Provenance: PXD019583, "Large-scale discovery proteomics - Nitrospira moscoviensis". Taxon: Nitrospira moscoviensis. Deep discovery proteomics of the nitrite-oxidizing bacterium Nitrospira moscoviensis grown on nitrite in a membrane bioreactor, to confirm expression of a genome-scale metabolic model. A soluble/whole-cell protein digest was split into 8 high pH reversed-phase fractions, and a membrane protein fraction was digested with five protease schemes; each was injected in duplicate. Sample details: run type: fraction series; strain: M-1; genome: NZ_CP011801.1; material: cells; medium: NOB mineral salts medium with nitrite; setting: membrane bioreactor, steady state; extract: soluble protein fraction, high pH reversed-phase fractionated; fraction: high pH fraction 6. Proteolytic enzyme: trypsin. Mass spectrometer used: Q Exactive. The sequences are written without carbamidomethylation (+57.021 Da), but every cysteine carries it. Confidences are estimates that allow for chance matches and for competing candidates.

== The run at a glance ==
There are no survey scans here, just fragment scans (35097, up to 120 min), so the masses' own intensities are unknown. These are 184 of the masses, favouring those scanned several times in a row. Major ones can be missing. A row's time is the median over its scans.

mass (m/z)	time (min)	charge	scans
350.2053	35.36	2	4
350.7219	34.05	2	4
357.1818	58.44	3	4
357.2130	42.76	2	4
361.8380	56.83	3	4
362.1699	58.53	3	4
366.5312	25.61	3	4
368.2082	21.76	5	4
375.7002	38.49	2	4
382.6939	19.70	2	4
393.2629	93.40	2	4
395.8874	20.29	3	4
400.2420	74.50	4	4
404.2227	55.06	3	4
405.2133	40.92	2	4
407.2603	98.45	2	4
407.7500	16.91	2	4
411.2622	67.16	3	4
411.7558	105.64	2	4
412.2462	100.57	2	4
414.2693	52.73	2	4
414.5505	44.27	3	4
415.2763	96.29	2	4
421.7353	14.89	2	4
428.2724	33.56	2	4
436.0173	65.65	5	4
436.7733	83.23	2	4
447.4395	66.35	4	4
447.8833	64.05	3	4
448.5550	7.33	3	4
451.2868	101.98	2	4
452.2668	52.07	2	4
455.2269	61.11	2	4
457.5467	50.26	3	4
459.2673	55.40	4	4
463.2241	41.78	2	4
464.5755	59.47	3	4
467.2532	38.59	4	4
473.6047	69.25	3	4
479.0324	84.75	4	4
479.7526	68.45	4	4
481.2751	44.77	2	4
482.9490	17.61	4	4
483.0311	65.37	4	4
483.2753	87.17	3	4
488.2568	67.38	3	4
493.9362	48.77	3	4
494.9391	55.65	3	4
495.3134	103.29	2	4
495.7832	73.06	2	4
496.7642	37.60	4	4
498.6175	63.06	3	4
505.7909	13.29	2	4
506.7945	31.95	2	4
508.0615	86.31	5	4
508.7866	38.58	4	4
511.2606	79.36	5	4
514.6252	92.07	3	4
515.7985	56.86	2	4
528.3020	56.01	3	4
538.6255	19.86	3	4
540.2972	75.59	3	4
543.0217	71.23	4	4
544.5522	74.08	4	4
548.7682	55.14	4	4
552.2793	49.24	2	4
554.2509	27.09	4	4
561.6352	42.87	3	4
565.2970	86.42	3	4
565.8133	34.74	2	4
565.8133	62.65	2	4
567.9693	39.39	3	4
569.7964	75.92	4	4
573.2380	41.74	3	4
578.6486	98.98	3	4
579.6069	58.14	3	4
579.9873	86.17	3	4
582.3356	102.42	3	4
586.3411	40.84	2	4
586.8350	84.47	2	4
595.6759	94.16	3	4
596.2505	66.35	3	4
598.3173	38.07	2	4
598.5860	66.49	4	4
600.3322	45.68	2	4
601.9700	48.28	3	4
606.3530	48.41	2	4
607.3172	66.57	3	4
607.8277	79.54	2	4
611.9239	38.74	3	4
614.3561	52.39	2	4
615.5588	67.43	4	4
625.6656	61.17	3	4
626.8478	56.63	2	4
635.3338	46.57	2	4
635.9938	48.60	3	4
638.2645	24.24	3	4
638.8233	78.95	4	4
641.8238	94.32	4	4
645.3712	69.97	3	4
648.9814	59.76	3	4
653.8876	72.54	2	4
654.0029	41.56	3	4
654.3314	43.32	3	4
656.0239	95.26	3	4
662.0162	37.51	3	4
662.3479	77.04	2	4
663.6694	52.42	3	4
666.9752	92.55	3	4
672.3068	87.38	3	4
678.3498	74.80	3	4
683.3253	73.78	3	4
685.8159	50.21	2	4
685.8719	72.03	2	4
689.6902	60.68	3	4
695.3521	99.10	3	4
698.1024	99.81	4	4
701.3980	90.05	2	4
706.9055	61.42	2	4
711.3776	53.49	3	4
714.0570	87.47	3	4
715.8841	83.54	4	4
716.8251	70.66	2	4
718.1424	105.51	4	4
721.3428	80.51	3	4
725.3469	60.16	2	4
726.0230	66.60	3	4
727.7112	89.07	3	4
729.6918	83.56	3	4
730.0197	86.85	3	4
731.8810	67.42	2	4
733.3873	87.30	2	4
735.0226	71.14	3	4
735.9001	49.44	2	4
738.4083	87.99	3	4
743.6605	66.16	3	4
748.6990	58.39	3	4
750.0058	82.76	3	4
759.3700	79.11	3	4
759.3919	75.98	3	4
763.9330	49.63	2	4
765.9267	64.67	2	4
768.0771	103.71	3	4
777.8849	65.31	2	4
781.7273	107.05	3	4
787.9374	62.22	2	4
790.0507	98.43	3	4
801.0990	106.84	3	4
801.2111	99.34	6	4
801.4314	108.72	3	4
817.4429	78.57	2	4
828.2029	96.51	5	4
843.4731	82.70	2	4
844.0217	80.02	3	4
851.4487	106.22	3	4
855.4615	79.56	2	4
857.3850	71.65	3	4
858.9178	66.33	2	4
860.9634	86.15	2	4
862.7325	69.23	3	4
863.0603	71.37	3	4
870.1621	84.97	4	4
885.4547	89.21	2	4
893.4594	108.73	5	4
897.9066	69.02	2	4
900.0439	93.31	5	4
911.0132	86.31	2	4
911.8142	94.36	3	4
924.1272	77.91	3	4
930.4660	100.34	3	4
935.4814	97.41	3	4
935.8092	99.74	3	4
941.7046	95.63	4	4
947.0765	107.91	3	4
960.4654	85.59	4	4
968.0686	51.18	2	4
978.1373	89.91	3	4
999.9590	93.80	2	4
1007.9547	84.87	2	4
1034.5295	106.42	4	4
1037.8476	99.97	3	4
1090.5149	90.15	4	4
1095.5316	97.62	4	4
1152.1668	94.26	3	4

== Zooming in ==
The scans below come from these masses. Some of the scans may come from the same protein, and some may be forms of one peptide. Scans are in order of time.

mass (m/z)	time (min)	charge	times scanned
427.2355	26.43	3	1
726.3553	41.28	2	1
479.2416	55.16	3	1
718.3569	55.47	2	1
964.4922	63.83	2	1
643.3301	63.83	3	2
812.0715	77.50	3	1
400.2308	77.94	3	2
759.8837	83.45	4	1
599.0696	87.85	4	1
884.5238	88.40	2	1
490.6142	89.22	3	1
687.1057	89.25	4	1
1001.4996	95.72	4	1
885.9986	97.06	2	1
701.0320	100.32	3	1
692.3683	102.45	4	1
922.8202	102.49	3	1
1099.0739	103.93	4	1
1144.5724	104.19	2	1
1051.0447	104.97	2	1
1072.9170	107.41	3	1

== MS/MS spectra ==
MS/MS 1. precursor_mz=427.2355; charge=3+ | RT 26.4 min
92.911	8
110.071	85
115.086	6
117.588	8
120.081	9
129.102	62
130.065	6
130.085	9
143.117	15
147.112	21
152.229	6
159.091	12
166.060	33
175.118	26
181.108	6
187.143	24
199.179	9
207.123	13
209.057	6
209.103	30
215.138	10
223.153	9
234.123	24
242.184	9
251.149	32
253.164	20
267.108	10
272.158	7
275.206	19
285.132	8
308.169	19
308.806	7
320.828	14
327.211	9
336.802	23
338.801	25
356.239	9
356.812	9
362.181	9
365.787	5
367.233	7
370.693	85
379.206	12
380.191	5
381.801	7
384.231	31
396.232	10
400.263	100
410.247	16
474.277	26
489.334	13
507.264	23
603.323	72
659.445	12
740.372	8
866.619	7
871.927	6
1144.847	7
Annotation: no assignments
Peptide call: unassigned

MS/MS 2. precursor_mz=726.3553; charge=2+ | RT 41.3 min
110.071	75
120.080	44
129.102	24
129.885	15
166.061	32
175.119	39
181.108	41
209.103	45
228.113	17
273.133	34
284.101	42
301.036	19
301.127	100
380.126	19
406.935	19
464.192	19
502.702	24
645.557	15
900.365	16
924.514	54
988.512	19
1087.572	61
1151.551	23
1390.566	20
Annotation: {"y1+ +R": 175.119, "y9+": 988.512, "b2+ +YH": 301.127, "b3+ +Y": 464.192, "a2+": 273.133, "H immonium": 110.071}
Peptide call: YHYGPLTM(ox)NLAR - strong

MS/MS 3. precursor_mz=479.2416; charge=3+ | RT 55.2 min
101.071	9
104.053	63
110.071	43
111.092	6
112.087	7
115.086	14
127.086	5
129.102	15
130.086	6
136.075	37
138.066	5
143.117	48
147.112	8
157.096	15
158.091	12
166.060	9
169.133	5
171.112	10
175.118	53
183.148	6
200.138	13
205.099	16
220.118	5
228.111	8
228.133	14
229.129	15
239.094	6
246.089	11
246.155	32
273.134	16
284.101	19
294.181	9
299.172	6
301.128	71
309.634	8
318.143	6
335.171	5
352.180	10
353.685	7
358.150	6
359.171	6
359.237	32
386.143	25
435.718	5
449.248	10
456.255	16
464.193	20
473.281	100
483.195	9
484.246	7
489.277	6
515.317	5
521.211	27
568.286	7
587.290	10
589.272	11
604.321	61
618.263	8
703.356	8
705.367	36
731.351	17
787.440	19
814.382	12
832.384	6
Relative to scan 2, this peptide measures about 15.99 Da lighter. Recurring here: scan 2's b2+, b3+ and y1+.
Annotation: {"y1+ +R": 175.118, "y2+ +A": 246.155, "y3+ +L": 359.237, "y4+ +N": 473.281, "y5+ +M": 604.321, "y6+ +T": 705.367, "b2+ +YH": 301.128, "b3+ +Y": 464.193, "b4+ +G": 521.211, "b5+ +P": 618.263, "b5++": 309.634, "b6+ +L": 731.351, "y1-NH3+": 158.091, "y2-NH3+": 229.129, "y4-NH3+": 456.255, "y5-NH3+": 587.290, "y8-H2O++": 449.248, "b7-H2O+": 814.382, "a2+": 273.134, "a6+": 703.356, "int(NL-CO)": 200.138, "int(NL)": 228.133, "int(MN)": 246.089, "int(NLA)": 299.172, "int(YGP)": 318.143, "int(HYG)": 358.150, "int(MNL)": 359.171, "M immonium": 104.053, "H immonium": 110.071, "R-NH3 immonium": 112.087, "Y immonium": 136.075}
Peptide call: YHYGPLTMNLAR - very strong

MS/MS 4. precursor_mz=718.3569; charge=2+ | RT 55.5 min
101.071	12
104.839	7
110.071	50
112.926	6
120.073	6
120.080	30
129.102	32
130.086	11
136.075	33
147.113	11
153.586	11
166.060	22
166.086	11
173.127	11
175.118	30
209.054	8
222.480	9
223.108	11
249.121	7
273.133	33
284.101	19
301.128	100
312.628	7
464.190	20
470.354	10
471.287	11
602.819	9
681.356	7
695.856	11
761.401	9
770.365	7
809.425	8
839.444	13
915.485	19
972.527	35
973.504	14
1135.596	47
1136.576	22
Same neutral mass as scan 3, at another charge and at about the same time. Recurring here: scan 3's b2+, b3+ and y1+.
Annotation: {"y1+ +R": 175.118, "y9+": 972.527, "y10+ +Y": 1135.596, "b2+ +YH": 301.128, "b3+ +Y": 464.190, "a2+": 273.133, "H immonium": 110.071, "Y immonium": 136.075}
Peptide call: YHYGPLTMNLAR - strong

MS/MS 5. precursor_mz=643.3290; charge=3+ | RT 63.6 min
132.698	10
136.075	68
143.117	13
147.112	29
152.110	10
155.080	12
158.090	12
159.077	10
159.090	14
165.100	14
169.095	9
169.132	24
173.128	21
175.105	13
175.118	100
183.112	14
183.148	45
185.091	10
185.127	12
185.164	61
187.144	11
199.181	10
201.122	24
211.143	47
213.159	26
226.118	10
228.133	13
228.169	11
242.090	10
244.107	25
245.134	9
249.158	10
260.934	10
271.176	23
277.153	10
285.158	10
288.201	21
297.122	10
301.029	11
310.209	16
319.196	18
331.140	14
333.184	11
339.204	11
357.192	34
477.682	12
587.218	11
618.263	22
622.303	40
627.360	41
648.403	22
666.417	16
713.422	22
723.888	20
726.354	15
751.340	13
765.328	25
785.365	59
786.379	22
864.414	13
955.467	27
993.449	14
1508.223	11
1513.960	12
Annotation: {"y1+ +K": 147.112, "y3+ +TA": 319.196, "y6+ +STD": 622.303, "y7+ +Y": 785.365, "y9+ +GL": 955.467, "y14++": 786.379, "b6+": 666.417, "b3-H2O+": 339.204, "b6-H2O+": 648.403, "a2+": 201.122, "int(PLV)": 310.209, "int(CGL)": 331.140, "Y immonium": 136.075}
Peptide call: EVKPLVFCGLYSTDTAK - strong

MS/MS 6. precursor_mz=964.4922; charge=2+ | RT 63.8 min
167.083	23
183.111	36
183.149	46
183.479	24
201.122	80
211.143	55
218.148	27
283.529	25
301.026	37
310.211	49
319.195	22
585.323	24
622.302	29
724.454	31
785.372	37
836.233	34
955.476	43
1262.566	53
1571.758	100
The same neutral mass as scan 5, in a different charge state and at about the same time. Shared peaks include scan 5's y3+, y6+, y7+ and y9+.
Annotation: {"y2+ +AK": 218.148, "y3+ +T": 319.195, "y6+ +STD": 622.302, "y7+ +Y": 785.372, "y9+ +GL": 955.476, "y11+ +FC": 1262.566, "y14+ +PLV": 1571.758, "a2+": 201.122, "int(PL-CO)": 183.149, "int(PL)": 211.143, "int(PLV)": 310.211}
Peptide call: EVKPLVFCGLYSTDTAK - strong

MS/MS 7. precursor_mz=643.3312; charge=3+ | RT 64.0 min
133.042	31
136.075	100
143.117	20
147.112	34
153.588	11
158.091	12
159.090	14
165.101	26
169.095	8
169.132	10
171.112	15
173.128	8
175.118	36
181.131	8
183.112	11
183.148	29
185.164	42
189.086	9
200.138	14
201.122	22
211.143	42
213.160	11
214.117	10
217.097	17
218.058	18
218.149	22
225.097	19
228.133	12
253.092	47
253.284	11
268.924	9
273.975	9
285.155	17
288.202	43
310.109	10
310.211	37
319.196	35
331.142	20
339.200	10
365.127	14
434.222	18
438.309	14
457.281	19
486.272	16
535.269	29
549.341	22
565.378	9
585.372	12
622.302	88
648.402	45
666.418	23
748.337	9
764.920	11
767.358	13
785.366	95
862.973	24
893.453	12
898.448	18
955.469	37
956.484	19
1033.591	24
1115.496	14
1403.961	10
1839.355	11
Same neutral mass as scan 6, at another charge and at about the same time. The peaks in common include scan 6's y2+, y3+, y6+, y7+ and y9+.
Annotation: {"y1+ +K": 147.112, "y2+ +A": 218.149, "y3+ +T": 319.196, "y4+ +D": 434.222, "y5+ +T": 535.269, "y6+ +S": 622.302, "y7+ +Y": 785.366, "y8+ +L": 898.448, "y9+ +G": 955.469, "y10+ +C": 1115.496, "b6+": 666.418, "y2-H2O+": 200.138, "y7-H2O+": 767.358, "b3-H2O+": 339.200, "b5-H2O+": 549.341, "b6-H2O+": 648.402, "b8-NH3+": 956.484, "a2+": 201.122, "int(GL-CO)": 143.117, "int(GL)": 171.112, "int(PL-CO)": 183.148, "int(LV-CO)": 185.164, "int(ST)": 189.086, "int(PL)": 211.143, "int(LV)": 213.160, "int(CG)": 218.058, "int(PLV)": 310.211, "int(CGL)": 331.142, "int(FCG)": 365.127, "int(VKPL)": 438.309, "int(PLVF)": 457.281, "C(cam) immonium": 133.042, "Y immonium": 136.075}
Peptide call: EVKPLVFCGLYSTDTAK - very strong

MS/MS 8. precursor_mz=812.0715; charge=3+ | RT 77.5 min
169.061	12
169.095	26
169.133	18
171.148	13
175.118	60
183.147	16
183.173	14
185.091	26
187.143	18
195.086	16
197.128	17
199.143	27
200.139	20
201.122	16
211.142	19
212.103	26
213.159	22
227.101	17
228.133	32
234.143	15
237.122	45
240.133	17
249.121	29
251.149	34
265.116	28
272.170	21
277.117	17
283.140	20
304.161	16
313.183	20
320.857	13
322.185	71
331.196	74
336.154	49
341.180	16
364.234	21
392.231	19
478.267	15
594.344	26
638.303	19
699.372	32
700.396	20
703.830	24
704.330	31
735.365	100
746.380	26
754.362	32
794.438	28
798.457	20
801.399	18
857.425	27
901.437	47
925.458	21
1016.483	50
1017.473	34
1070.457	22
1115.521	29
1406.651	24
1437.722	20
Annotation: {"y1+ +R": 175.118, "y6+": 754.362, "y7+ +F": 901.437, "y8+ +D": 1016.483, "y9+ +V": 1115.521, "y12+ +PGH": 1406.651, "y12++": 703.830, "b2+ +TY": 265.116, "b3+ +A": 336.154, "b6+ +LHL": 699.372, "b6-H2O++": 341.180, "b7-H2O+": 794.438, "a2+": 237.122, "int(ALH)": 322.185, "y12++ M+1": 704.330}
Peptide call: TYALHLIDTPGHVDFTYEVSR - strong

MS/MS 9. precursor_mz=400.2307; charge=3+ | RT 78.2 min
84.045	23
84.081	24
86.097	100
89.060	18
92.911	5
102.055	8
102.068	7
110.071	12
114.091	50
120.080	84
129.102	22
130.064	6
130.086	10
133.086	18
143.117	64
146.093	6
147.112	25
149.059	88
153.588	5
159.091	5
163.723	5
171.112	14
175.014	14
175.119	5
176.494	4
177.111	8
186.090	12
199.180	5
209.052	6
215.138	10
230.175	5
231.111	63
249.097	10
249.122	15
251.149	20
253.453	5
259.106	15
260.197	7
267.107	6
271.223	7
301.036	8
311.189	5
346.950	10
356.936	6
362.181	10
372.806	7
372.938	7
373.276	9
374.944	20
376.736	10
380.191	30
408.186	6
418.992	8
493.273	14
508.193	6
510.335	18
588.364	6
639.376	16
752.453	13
Annotation: {"y1+ +K": 147.112, "y2+ +L": 260.197, "y3+ +L": 373.276, "y4+ +H": 510.335, "y5+ +E": 639.376, "y6+ +L": 752.453, "y6++": 376.736, "y1-H2O+": 129.102, "y1-NH3+": 130.086, "y5-H2O++": 311.189, "b2-H2O+": 259.106, "a1+": 102.055, "a2+": 249.122, "int(LEH-H2O)": 362.181, "int(LEH)": 380.191, "int(LLEH)": 493.273, "E-H2O immonium": 84.045, "K-NH3 immonium": 84.081, "L/I immonium": 86.097, "H immonium": 110.071, "F immonium": 120.080}
Peptide call: EFGLLEHLLK - very strong

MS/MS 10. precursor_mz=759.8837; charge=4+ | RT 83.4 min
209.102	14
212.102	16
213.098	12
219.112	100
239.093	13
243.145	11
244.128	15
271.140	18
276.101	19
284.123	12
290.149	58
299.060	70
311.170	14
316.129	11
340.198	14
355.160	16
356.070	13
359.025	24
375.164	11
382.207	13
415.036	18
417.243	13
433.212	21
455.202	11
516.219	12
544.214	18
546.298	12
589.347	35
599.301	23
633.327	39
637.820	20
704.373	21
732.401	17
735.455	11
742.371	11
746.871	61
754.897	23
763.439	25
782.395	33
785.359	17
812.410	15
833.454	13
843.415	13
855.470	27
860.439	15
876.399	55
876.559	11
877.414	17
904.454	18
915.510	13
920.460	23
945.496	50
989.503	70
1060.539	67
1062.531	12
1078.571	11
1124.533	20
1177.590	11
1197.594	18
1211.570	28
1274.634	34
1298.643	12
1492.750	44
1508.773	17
Annotation: {"y5+": 589.347, "y6+ +D": 704.373, "y9+ +IGD": 989.503, "y10+ +A": 1060.539, "y11+ +H": 1197.594, "y11++": 599.301, "y12+ +T": 1298.643, "y14+ +PL": 1508.773, "y14++": 754.897, "y19++": 945.496, "b2+ +AF": 219.112, "b3+ +A": 290.149, "int(PGG)": 212.102, "int(AAGA)": 271.140, "int(PGGV)": 311.170, "int(PGGVA)": 382.207, "int(YGHP)": 455.202}
Peptide call: AFAAGALGEYGHPGGVAPLTHAIGDDMAIVR selected as M+2 - strong

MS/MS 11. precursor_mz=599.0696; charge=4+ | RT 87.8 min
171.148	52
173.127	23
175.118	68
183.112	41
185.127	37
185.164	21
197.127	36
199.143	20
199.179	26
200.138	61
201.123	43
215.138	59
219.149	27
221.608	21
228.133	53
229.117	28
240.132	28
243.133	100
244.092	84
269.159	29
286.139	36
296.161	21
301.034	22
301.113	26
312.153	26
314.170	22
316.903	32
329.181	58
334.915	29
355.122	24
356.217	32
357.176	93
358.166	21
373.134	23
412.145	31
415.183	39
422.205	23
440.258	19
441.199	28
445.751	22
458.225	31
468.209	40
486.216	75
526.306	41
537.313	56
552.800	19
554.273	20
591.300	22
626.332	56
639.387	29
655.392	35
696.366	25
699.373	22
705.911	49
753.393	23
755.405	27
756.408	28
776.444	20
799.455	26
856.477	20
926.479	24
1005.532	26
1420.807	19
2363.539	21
Annotation: {"y1+ +R": 175.118, "y4+ +HIT": 526.306, "y5+ +L": 639.387, "y6+ +H": 776.444, "y7++ +N": 445.751, "y8+ +D": 1005.532, "y9++ +V": 552.800, "y10++ +F": 626.332, "y16++": 926.479, "b2+ +NL": 228.133, "y13-NH3++": 753.393, "a2+": 200.138}
Peptide call: NLLNSTDIATVFVDNHLHITR - very strong

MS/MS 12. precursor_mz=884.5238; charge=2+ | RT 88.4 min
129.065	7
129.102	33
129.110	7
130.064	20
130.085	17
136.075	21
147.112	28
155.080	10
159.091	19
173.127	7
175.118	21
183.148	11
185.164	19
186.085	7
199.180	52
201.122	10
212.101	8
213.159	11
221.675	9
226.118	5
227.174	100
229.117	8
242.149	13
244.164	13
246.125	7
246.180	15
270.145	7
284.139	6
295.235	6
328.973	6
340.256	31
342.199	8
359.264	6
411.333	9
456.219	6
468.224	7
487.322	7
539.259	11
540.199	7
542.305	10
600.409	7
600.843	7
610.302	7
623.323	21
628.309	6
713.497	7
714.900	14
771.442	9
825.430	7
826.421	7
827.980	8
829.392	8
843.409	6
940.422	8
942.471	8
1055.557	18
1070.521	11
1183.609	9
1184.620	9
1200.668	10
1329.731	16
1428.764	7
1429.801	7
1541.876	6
Annotation: {"y1+ +K": 147.112, "y2+ +V": 246.180, "y3+ +L": 359.264, "y4+ +Q": 487.322, "y5+ +L": 600.409, "y6+ +I": 713.497, "y10+": 1200.668, "y10++": 600.843, "y11+ +E": 1329.731, "y12++ +V": 714.900, "y13+ +I": 1541.876, "y13++": 771.442, "y14++ +L": 827.980, "b2+ +IL": 227.174, "b3+ +I": 340.256, "b9+": 1055.557, "y1-H2O+": 129.102, "y1-NH3+": 130.085, "a2+": 199.180, "int(IV-CO)": 185.164, "int(VE-CO)": 201.122, "int(IV)": 213.159, "int(VE)": 229.117, "int(LQ)": 242.149, "int(IVE)": 342.199}
Peptide call: ILIVEDEKDILQLVK - very strong

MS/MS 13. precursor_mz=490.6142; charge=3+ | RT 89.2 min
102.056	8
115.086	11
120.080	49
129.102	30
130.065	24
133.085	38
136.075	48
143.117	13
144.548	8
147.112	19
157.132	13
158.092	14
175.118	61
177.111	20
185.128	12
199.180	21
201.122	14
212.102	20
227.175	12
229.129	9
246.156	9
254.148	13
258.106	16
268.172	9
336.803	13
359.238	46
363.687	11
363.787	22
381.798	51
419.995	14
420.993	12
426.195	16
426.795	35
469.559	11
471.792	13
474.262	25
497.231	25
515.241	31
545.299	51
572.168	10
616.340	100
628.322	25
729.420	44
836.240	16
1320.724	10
Annotation: {"y1+ +R": 175.118, "y2+ +A": 246.156, "y3+ +L": 359.238, "y4+ +D": 474.262, "y5+ +A": 545.299, "y6+ +A": 616.340, "y7+ +L": 729.420, "b6+": 515.241, "b7+ +I": 628.322, "y1-NH3+": 158.092, "y2-NH3+": 229.129, "b5-H2O+": 426.195, "b6-H2O+": 497.231, "a2+": 143.117, "int(AI-CO)": 157.132, "int(AI)": 185.128, "int(IL-CO)": 199.180, "int(IL)": 227.175, "int(AAD)": 258.106}
Peptide call: LGDASAILLAADLAR - very strong

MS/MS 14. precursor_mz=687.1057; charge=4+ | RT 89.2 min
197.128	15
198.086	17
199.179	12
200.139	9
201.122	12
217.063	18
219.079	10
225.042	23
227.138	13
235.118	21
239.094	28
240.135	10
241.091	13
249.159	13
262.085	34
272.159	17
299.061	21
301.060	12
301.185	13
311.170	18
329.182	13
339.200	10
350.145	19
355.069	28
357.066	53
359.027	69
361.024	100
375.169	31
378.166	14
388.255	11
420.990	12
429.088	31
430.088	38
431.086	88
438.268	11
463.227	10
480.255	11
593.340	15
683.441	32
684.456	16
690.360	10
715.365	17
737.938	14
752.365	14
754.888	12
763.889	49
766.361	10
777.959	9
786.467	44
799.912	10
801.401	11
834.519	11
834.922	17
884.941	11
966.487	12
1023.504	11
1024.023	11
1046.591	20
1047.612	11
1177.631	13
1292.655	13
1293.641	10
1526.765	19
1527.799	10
Annotation: {"y4+": 480.255, "y5+ +L": 593.340, "y7+ +KL": 834.519, "y9+ +PD": 1046.591, "y10+ +M": 1177.631, "y11+ +D": 1292.655, "y12++ +H": 715.365, "y13+ +P": 1526.765, "y13++": 763.889, "y15++ +AA": 834.922, "y18++ +DYV": 1023.504, "b3+ +SAL": 272.159, "b4+ +G": 329.182, "y4-NH3+": 463.227, "y13-H2O++": 754.888, "b4-H2O+": 311.170, "a4+": 301.185, "int(AAP)": 240.135, "int(VAAP)": 339.200, "int(PHD)": 350.145, "int(VDY)": 378.166}
Peptide call: SALGTGLVDYVAAPHDMPDKLLAYAR selected as M+1 - strong

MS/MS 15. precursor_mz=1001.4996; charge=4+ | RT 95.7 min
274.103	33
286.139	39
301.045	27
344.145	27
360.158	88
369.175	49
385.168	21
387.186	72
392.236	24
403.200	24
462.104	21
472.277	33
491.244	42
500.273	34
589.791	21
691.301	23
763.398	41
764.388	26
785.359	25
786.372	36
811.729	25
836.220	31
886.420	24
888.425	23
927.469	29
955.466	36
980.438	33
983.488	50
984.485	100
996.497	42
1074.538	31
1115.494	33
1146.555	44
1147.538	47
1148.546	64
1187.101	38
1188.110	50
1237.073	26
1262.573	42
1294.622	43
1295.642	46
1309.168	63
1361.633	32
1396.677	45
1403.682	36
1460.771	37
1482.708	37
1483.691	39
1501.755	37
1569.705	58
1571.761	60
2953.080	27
Annotation: {"y7+": 785.359, "y9+ +GL": 955.466, "y10+ +C": 1115.494, "y11+ +F": 1262.573, "y12+ +V": 1361.633, "y14+ +PL": 1571.761, "y21++": 1187.101, "y23++ +PF": 1309.168, "b3+ +IGD": 286.139, "b4+ +T": 387.186, "b5+ +I": 500.273, "b4-H2O+": 369.175, "a5+": 472.277, "precursor-H2O++++": 996.497, "int(GDT)": 274.103, "int(PTGE)": 385.168}
Peptide call: IGDTITDAVNPTGEPFPGYKEVKPLVFCGLYSTDTAK selected as M+2 - strong; IGDTITDAVN(deam)PTGEPFPGYKEVKPLVFCGLYSTDTAK selected as M+1 - very weak

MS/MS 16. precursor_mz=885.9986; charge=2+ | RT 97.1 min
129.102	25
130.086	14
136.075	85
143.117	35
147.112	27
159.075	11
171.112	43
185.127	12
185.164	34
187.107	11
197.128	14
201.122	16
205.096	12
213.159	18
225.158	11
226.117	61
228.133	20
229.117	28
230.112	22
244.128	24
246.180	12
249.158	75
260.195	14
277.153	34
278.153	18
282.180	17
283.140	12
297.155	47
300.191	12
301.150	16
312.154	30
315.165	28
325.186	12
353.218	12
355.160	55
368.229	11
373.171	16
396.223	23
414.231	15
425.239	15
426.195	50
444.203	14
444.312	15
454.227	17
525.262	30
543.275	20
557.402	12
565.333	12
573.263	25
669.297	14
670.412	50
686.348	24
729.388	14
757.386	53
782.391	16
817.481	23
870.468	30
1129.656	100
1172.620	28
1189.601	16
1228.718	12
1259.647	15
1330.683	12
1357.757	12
Annotation: {"y1+ +K": 147.112, "y2+ +L": 260.195, "y4+ +AI": 444.312, "y5+ +L": 557.402, "y10+": 1129.656, "y10++": 565.333, "y11+ +V": 1228.718, "y12+ +E": 1357.757, "b2+ +AV": 171.112, "b3+ +G": 228.133, "b4+ +S": 315.165, "b5+ +V": 414.231, "b6+ +E": 543.275, "y1-H2O+": 129.102, "y1-NH3+": 130.086, "b4-H2O+": 297.155, "b5-H2O+": 396.223, "b6-H2O+": 525.262, "a2+": 143.117, "int(VGS-H2O)": 226.117, "int(VGS)": 244.128, "int(VPQ)": 325.186, "int(PQE)": 355.160, "int(GSVE)": 373.171, "int(VEVP)": 425.239, "int(PQEA)": 426.195, "int(EVPQ)": 454.227, "int(PQEAF)": 573.263, "int(PQEAFL)": 686.348}
Peptide call: AVGSVEVPQEAFLAILK - very strong

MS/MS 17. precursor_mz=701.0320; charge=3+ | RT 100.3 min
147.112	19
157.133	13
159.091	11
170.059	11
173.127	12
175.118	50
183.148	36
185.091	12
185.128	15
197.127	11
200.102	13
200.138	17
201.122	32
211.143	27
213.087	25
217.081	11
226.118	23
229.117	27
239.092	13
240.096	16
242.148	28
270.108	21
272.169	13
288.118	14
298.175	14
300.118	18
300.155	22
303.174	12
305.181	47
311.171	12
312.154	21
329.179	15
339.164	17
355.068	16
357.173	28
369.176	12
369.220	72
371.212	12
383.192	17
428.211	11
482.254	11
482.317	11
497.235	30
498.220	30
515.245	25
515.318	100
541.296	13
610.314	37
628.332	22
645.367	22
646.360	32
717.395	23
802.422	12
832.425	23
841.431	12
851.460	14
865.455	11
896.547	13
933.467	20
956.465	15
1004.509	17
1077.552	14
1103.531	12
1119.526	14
Annotation: {"y1+ +K": 147.112, "y3+ +SA": 305.181, "y5+ +PI": 515.318, "y6+ +M": 646.360, "y7+ +A": 717.395, "y8+ +D": 832.425, "y9+ +T": 933.467, "y10+ +A": 1004.509, "y11+ +D": 1119.526, "b3+ +QSI": 329.179, "b5+ +AD": 515.245, "b6+ +I": 628.332, "y2-H2O+": 200.138, "y2-NH3+": 201.122, "b3-H2O+": 311.171, "b3-NH3+": 312.154, "b4-NH3+": 383.192, "b5-H2O+": 497.235, "b5-NH3+": 498.220, "b6-H2O+": 610.314, "b8-H2O+": 851.460, "int(IA-CO)": 157.133, "int(PI-CO)": 183.148, "int(IA)": 185.128, "int(PI)": 211.143, "int(TD)": 217.081, "int(DI)": 229.117, "int(LQ)": 242.148, "int(DAT-H2O)": 270.108, "int(DAT)": 288.118, "int(PIS)": 298.175, "int(IAD)": 300.155, "int(QLDA)": 428.211}
Peptide call: QSIADILQLDATDAMPISAK - very strong

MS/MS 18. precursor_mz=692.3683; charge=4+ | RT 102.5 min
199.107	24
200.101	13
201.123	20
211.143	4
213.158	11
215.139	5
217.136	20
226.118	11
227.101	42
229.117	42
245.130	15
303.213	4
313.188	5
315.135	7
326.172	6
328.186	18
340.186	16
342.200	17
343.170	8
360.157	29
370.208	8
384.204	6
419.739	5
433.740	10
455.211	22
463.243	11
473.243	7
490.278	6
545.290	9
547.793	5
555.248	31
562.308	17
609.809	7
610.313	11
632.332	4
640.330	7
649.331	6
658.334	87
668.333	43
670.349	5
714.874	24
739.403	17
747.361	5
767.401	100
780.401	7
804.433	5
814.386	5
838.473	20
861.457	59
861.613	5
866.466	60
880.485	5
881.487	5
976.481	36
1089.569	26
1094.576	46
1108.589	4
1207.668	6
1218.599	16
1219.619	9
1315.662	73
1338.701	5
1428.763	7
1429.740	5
Annotation: {"y2+ +KR": 303.213, "y3+ +C": 463.243, "y4+ +V": 562.308, "y6+ +LE": 804.433, "y7+ +G": 861.457, "y8+ +D": 976.481, "y9+ +L": 1089.569, "y9++": 545.290, "y10+ +E": 1218.599, "y10++": 609.809, "y11+ +P": 1315.662, "y11++": 658.334, "y12++ +L": 714.874, "y13++ +M": 780.401, "b3+ +GER": 343.170, "b5+ +PD": 555.248, "b6+ +L": 668.333, "b7+ +V": 767.401, "b7++": 384.204, "b8+ +V": 866.466, "b8++": 433.740, "b9++ +L": 490.278, "b10+ +D": 1094.576, "b10++": 547.793, "b11+ +L": 1207.668, "b12+ +M": 1338.701, "y11-H2O++": 649.331, "a7+": 739.403, "a8+": 838.473, "int(PE-CO)": 199.107, "int(DL-CO)": 201.123, "int(LP)": 211.143, "int(LV)": 213.158, "int(LM-CO)": 217.136, "int(PE)": 227.101, "int(DL)": 229.117, "int(LM)": 245.130, "int(PDL)": 326.172, "int(DLV)": 328.186, "int(LPE)": 340.186, "int(LDL)": 342.200, "int(DLM)": 360.157, "int(PELD)": 455.211, "int(LDLM)": 473.243}
Peptide call: GERPDLVVLDLMLPELDGLEVCKR - very strong

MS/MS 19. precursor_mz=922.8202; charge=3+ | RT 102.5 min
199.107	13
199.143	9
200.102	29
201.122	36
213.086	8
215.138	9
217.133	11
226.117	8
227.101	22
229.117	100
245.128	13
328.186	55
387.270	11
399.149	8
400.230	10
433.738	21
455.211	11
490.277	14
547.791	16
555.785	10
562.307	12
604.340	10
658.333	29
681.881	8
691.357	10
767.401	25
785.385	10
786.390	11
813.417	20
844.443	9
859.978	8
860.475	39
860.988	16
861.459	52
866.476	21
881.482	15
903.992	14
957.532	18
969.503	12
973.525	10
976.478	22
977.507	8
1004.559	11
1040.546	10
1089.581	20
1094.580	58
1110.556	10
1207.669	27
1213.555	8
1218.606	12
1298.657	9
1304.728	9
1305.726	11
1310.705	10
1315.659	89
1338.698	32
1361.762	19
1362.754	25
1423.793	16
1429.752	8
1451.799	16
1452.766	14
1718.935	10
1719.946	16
Same neutral mass as scan 18, at another charge and at about the same time. Recurring here: that scan's b12+, y4+, y7+, y8+, y9+, y10+, y11+ and y11++.
Annotation: {"y4+": 562.307, "y5+ +E": 691.357, "y7+ +GL": 861.459, "y8+ +D": 976.478, "y9+ +L": 1089.581, "y10+ +E": 1218.606, "y11+ +P": 1315.659, "y11++": 658.333, "b7+": 767.401, "b8+ +V": 866.476, "b8++": 433.738, "b9++ +L": 490.277, "b10+ +D": 1094.580, "b10++": 547.791, "b11+ +L": 1207.669, "b11++": 604.340, "b12+ +M": 1338.698, "b13+ +L": 1451.799, "y7-NH3+": 844.443, "y11-NH3+": 1298.657, "a12+": 1310.705, "a13+": 1423.793, "int(PE-CO)": 199.107, "int(VV)": 199.143, "int(PD)": 213.086, "int(PE)": 227.101, "int(PELD)": 455.211}
Peptide call: GERPDLVVLDLMLPELDGLEVCKR - very strong
Likely interfering peptide: VEVVTTESLSPFIGPHILAEAADVLR, charge 3, m/z 921.84; its peaks: b2+ 229.117, b3+ 328.186, y3+ 387.270, y9+ 957.532, y12+ 1304.728

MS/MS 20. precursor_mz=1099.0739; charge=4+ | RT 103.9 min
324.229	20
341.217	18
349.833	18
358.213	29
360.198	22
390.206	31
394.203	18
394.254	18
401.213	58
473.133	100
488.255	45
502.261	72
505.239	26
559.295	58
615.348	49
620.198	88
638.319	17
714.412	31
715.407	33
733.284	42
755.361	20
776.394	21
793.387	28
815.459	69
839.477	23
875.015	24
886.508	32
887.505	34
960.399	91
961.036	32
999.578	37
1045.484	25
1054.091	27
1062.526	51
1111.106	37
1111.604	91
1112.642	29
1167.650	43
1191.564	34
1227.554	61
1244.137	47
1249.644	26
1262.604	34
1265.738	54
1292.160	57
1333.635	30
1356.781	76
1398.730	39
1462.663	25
Annotation: {"y3+ +PER": 401.213, "y4+ +T": 502.261, "y5+ +I": 615.348, "y6+ +V": 714.412, "y7+ +T": 815.459, "y8+ +A": 886.508, "y9+ +L": 999.578, "y12+ +PFI": 1356.781, "y23++": 1292.160, "b7+": 715.407, "b13+": 1398.730, "int(PFI)": 358.213, "y8+ M+1": 887.505}
Peptide call: VLTTKGDVLEIDNPAELPPPNSIESFEEPFILATVITPER selected as M+2 - moderate; VLTTKGDVLEIDNPAELPPPN(deam)SIESFEEPFILATVITPER selected as M+1 - very weak

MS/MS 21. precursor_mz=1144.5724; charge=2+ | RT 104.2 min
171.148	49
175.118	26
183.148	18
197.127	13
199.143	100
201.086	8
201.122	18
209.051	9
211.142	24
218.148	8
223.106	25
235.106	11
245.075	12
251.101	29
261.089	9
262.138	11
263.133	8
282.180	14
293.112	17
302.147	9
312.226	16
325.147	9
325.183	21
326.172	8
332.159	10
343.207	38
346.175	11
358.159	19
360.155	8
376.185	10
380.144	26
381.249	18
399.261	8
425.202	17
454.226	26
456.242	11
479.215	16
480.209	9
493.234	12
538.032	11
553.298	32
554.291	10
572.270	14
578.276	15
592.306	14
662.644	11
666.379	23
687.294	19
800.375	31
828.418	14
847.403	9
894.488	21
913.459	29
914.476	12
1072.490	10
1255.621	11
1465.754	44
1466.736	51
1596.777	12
Annotation: {"y2+ +DK": 262.138, "y3+ +Y": 425.202, "y4+ +F": 572.270, "y5+ +D": 687.294, "y6+ +L": 800.375, "y7+ +I": 913.459, "y10+ +NEV": 1255.621, "y12+ +PL": 1465.754, "y13+ +M": 1596.777, "b2+ +VV": 199.143, "b3+ +I": 312.226, "b4+ +S": 399.261, "b4-H2O+": 381.249, "a2+": 171.148, "int(PLN)": 325.183, "int(LDF)": 376.185, "int(SYE)": 380.144, "int(PLNE)": 454.226, "int(LNEV)": 456.242, "int(PLNEV)": 553.298, "int(PLNEVI)": 666.379}
Peptide call: VVISYEMPLNEVILDFYDK selected as M+1 - very strong

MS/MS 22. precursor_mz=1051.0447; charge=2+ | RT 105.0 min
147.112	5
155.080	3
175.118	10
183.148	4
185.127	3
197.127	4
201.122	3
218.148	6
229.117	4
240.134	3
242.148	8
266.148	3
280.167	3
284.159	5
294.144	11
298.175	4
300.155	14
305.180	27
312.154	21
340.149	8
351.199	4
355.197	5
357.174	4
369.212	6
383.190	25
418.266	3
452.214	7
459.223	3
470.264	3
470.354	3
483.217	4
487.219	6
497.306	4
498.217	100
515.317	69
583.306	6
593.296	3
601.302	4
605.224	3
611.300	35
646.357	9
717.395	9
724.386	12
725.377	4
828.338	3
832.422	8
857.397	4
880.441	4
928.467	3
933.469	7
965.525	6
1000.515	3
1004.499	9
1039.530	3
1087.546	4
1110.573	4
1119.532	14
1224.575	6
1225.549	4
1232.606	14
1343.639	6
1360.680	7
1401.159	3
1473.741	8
The same neutral mass as scan 17, in a different charge state, but 5 min later. Recurring here: scan 17's y3+, y5+, y6+, y7+, y8+, y9+, y10+ and y11+.
Annotation: {"y1+ +K": 147.112, "y2+ +A": 218.148, "y3+ +S": 305.180, "y4+ +I": 418.266, "y5+ +P": 515.317, "y6+ +M": 646.357, "y7+ +A": 717.395, "y8+ +D": 832.422, "y9+ +T": 933.469, "y10+ +A": 1004.499, "y11+ +D": 1119.532, "y12+ +L": 1232.606, "y13+ +Q": 1360.680, "y14+ +L": 1473.741, "y2-NH3+": 201.122, "y5-H2O+": 497.306, "y13-NH3+": 1343.639, "b3-NH3+": 312.154, "b4-NH3+": 383.190, "b5-NH3+": 498.217, "b6-NH3+": 611.300, "b7-NH3+": 724.386, "b9-NH3+": 965.525, "int(IA)": 185.127, "int(DI)": 229.117, "int(LQ)": 242.148, "int(PIS-H2O)": 280.167, "int(PIS)": 298.175, "int(IAD)": 300.155, "int(QLD)": 357.174, "int(PISA)": 369.212}
Peptide call: QSIADILQLDATDAMPISAK - very strong

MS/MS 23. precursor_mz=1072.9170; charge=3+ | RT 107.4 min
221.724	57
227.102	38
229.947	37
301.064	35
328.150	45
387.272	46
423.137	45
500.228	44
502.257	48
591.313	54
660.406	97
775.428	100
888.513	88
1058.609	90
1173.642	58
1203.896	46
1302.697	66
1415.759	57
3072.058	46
Annotation: {"y3+ +LVR": 387.272, "y6+ +SSV": 660.406, "y8+ +LD": 888.513, "y10+ +GL": 1058.609, "y11+ +D": 1173.642, "y12+ +E": 1302.697, "y13+ +L": 1415.759, "b6+": 591.313, "b8+ +LA": 775.428, "b5-H2O+": 502.257, "int(PE)": 227.102, "int(PET)": 328.150}
Peptide call: IAAYTALAELGLPETTAILEDGLLDSSVLVR selected as M+2 - strong

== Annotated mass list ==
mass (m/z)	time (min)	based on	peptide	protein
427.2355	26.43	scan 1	unlabelled	-
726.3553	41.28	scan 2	YHYGPLTM(ox)NLAR	phoB
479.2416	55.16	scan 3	YHYGPLTMNLAR	phoB
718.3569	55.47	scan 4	YHYGPLTMNLAR	phoB
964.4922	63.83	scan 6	EVKPLVFCGLYSTDTAK	lepA
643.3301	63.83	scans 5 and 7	EVKPLVFCGLYSTDTAK	lepA
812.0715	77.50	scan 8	TYALHLIDTPGHVDFTYEVSR	lepA
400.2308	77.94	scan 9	EFGLLEHLLK	phoB
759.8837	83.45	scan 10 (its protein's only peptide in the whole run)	AFAAGALGEYGHPGGVAPLTHAIGDDMAIVR selected as M+2	HEAT repeat domain-containing protein (A0A0K2GAI1) (rests on one peptide)
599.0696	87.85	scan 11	NLLNSTDIATVFVDNHLHITR	protein-glutamate O-methyltransferase (A0A0K2GH53)
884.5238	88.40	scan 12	ILIVEDEKDILQLVK	phoB
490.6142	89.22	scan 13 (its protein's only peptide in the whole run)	LGDASAILLAADLAR	HEAT repeat domain-containing protein (A0A0K2GAI1) (rests on one peptide)
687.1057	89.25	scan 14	SALGTGLVDYVAAPHDMPDKLLAYAR selected as M+1	protein-glutamate O-methyltransferase (A0A0K2GH53)
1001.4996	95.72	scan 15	IGDTITDAVNPTGEPFPGYKEVKPLVFCGLYSTDTAK selected as M+2	lepA
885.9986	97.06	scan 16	AVGSVEVPQEAFLAILK	lepA
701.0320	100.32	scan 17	QSIADILQLDATDAMPISAK	lepA
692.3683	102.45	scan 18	GERPDLVVLDLMLPELDGLEVCKR	phoB
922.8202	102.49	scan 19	GERPDLVVLDLMLPELDGLEVCKR	phoB
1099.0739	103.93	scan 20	VLTTKGDVLEIDNPAELPPPNSIESFEEPFILATVITPER selected as M+2 (uncertain)	lepA
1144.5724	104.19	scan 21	VVISYEMPLNEVILDFYDK selected as M+1	lepA
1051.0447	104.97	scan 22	QSIADILQLDATDAMPISAK	lepA
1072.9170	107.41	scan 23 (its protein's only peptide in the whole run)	IAAYTALAELGLPETTAILEDGLLDSSVLVR selected as M+2	HEAT repeat domain-containing protein (A0A0K2GAI1) (rests on one peptide)

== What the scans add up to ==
- Scans 2, 3, 4, 9, 12, 18 and 19: 4 peptides of DNA-binding response regulator in two-component regulatory system with PhoR (Or CreC) (phoB, A0A0K2G852). These scans cover residues 9-23, 48-71, 138-149 and 165-174 of its 236 residues.
- Scans 5, 6, 7, 8, 15, 16, 17, 20, 21 and 22: 7 peptides of Elongation factor 4 (lepA, A0A0K2GGF0). These scans cover residues 71-91, 146-165, 271-307, 375-414, 441-459 and 579-595 of its 599 residues.
- Scans 10, 13 and 23: 3 peptides of HEAT repeat domain-containing protein (NITMOv2_1181, A0A0K2GAI1). These scans cover residues 122-152, 277-307 and 348-362 of its 453 residues.
- Scans 11 and 14: 2 peptides of protein-glutamate O-methyltransferase (NITMOv2_3903, A0A0K2GH53). These scans cover residues 197-222 and 762-782 of its 1116 residues.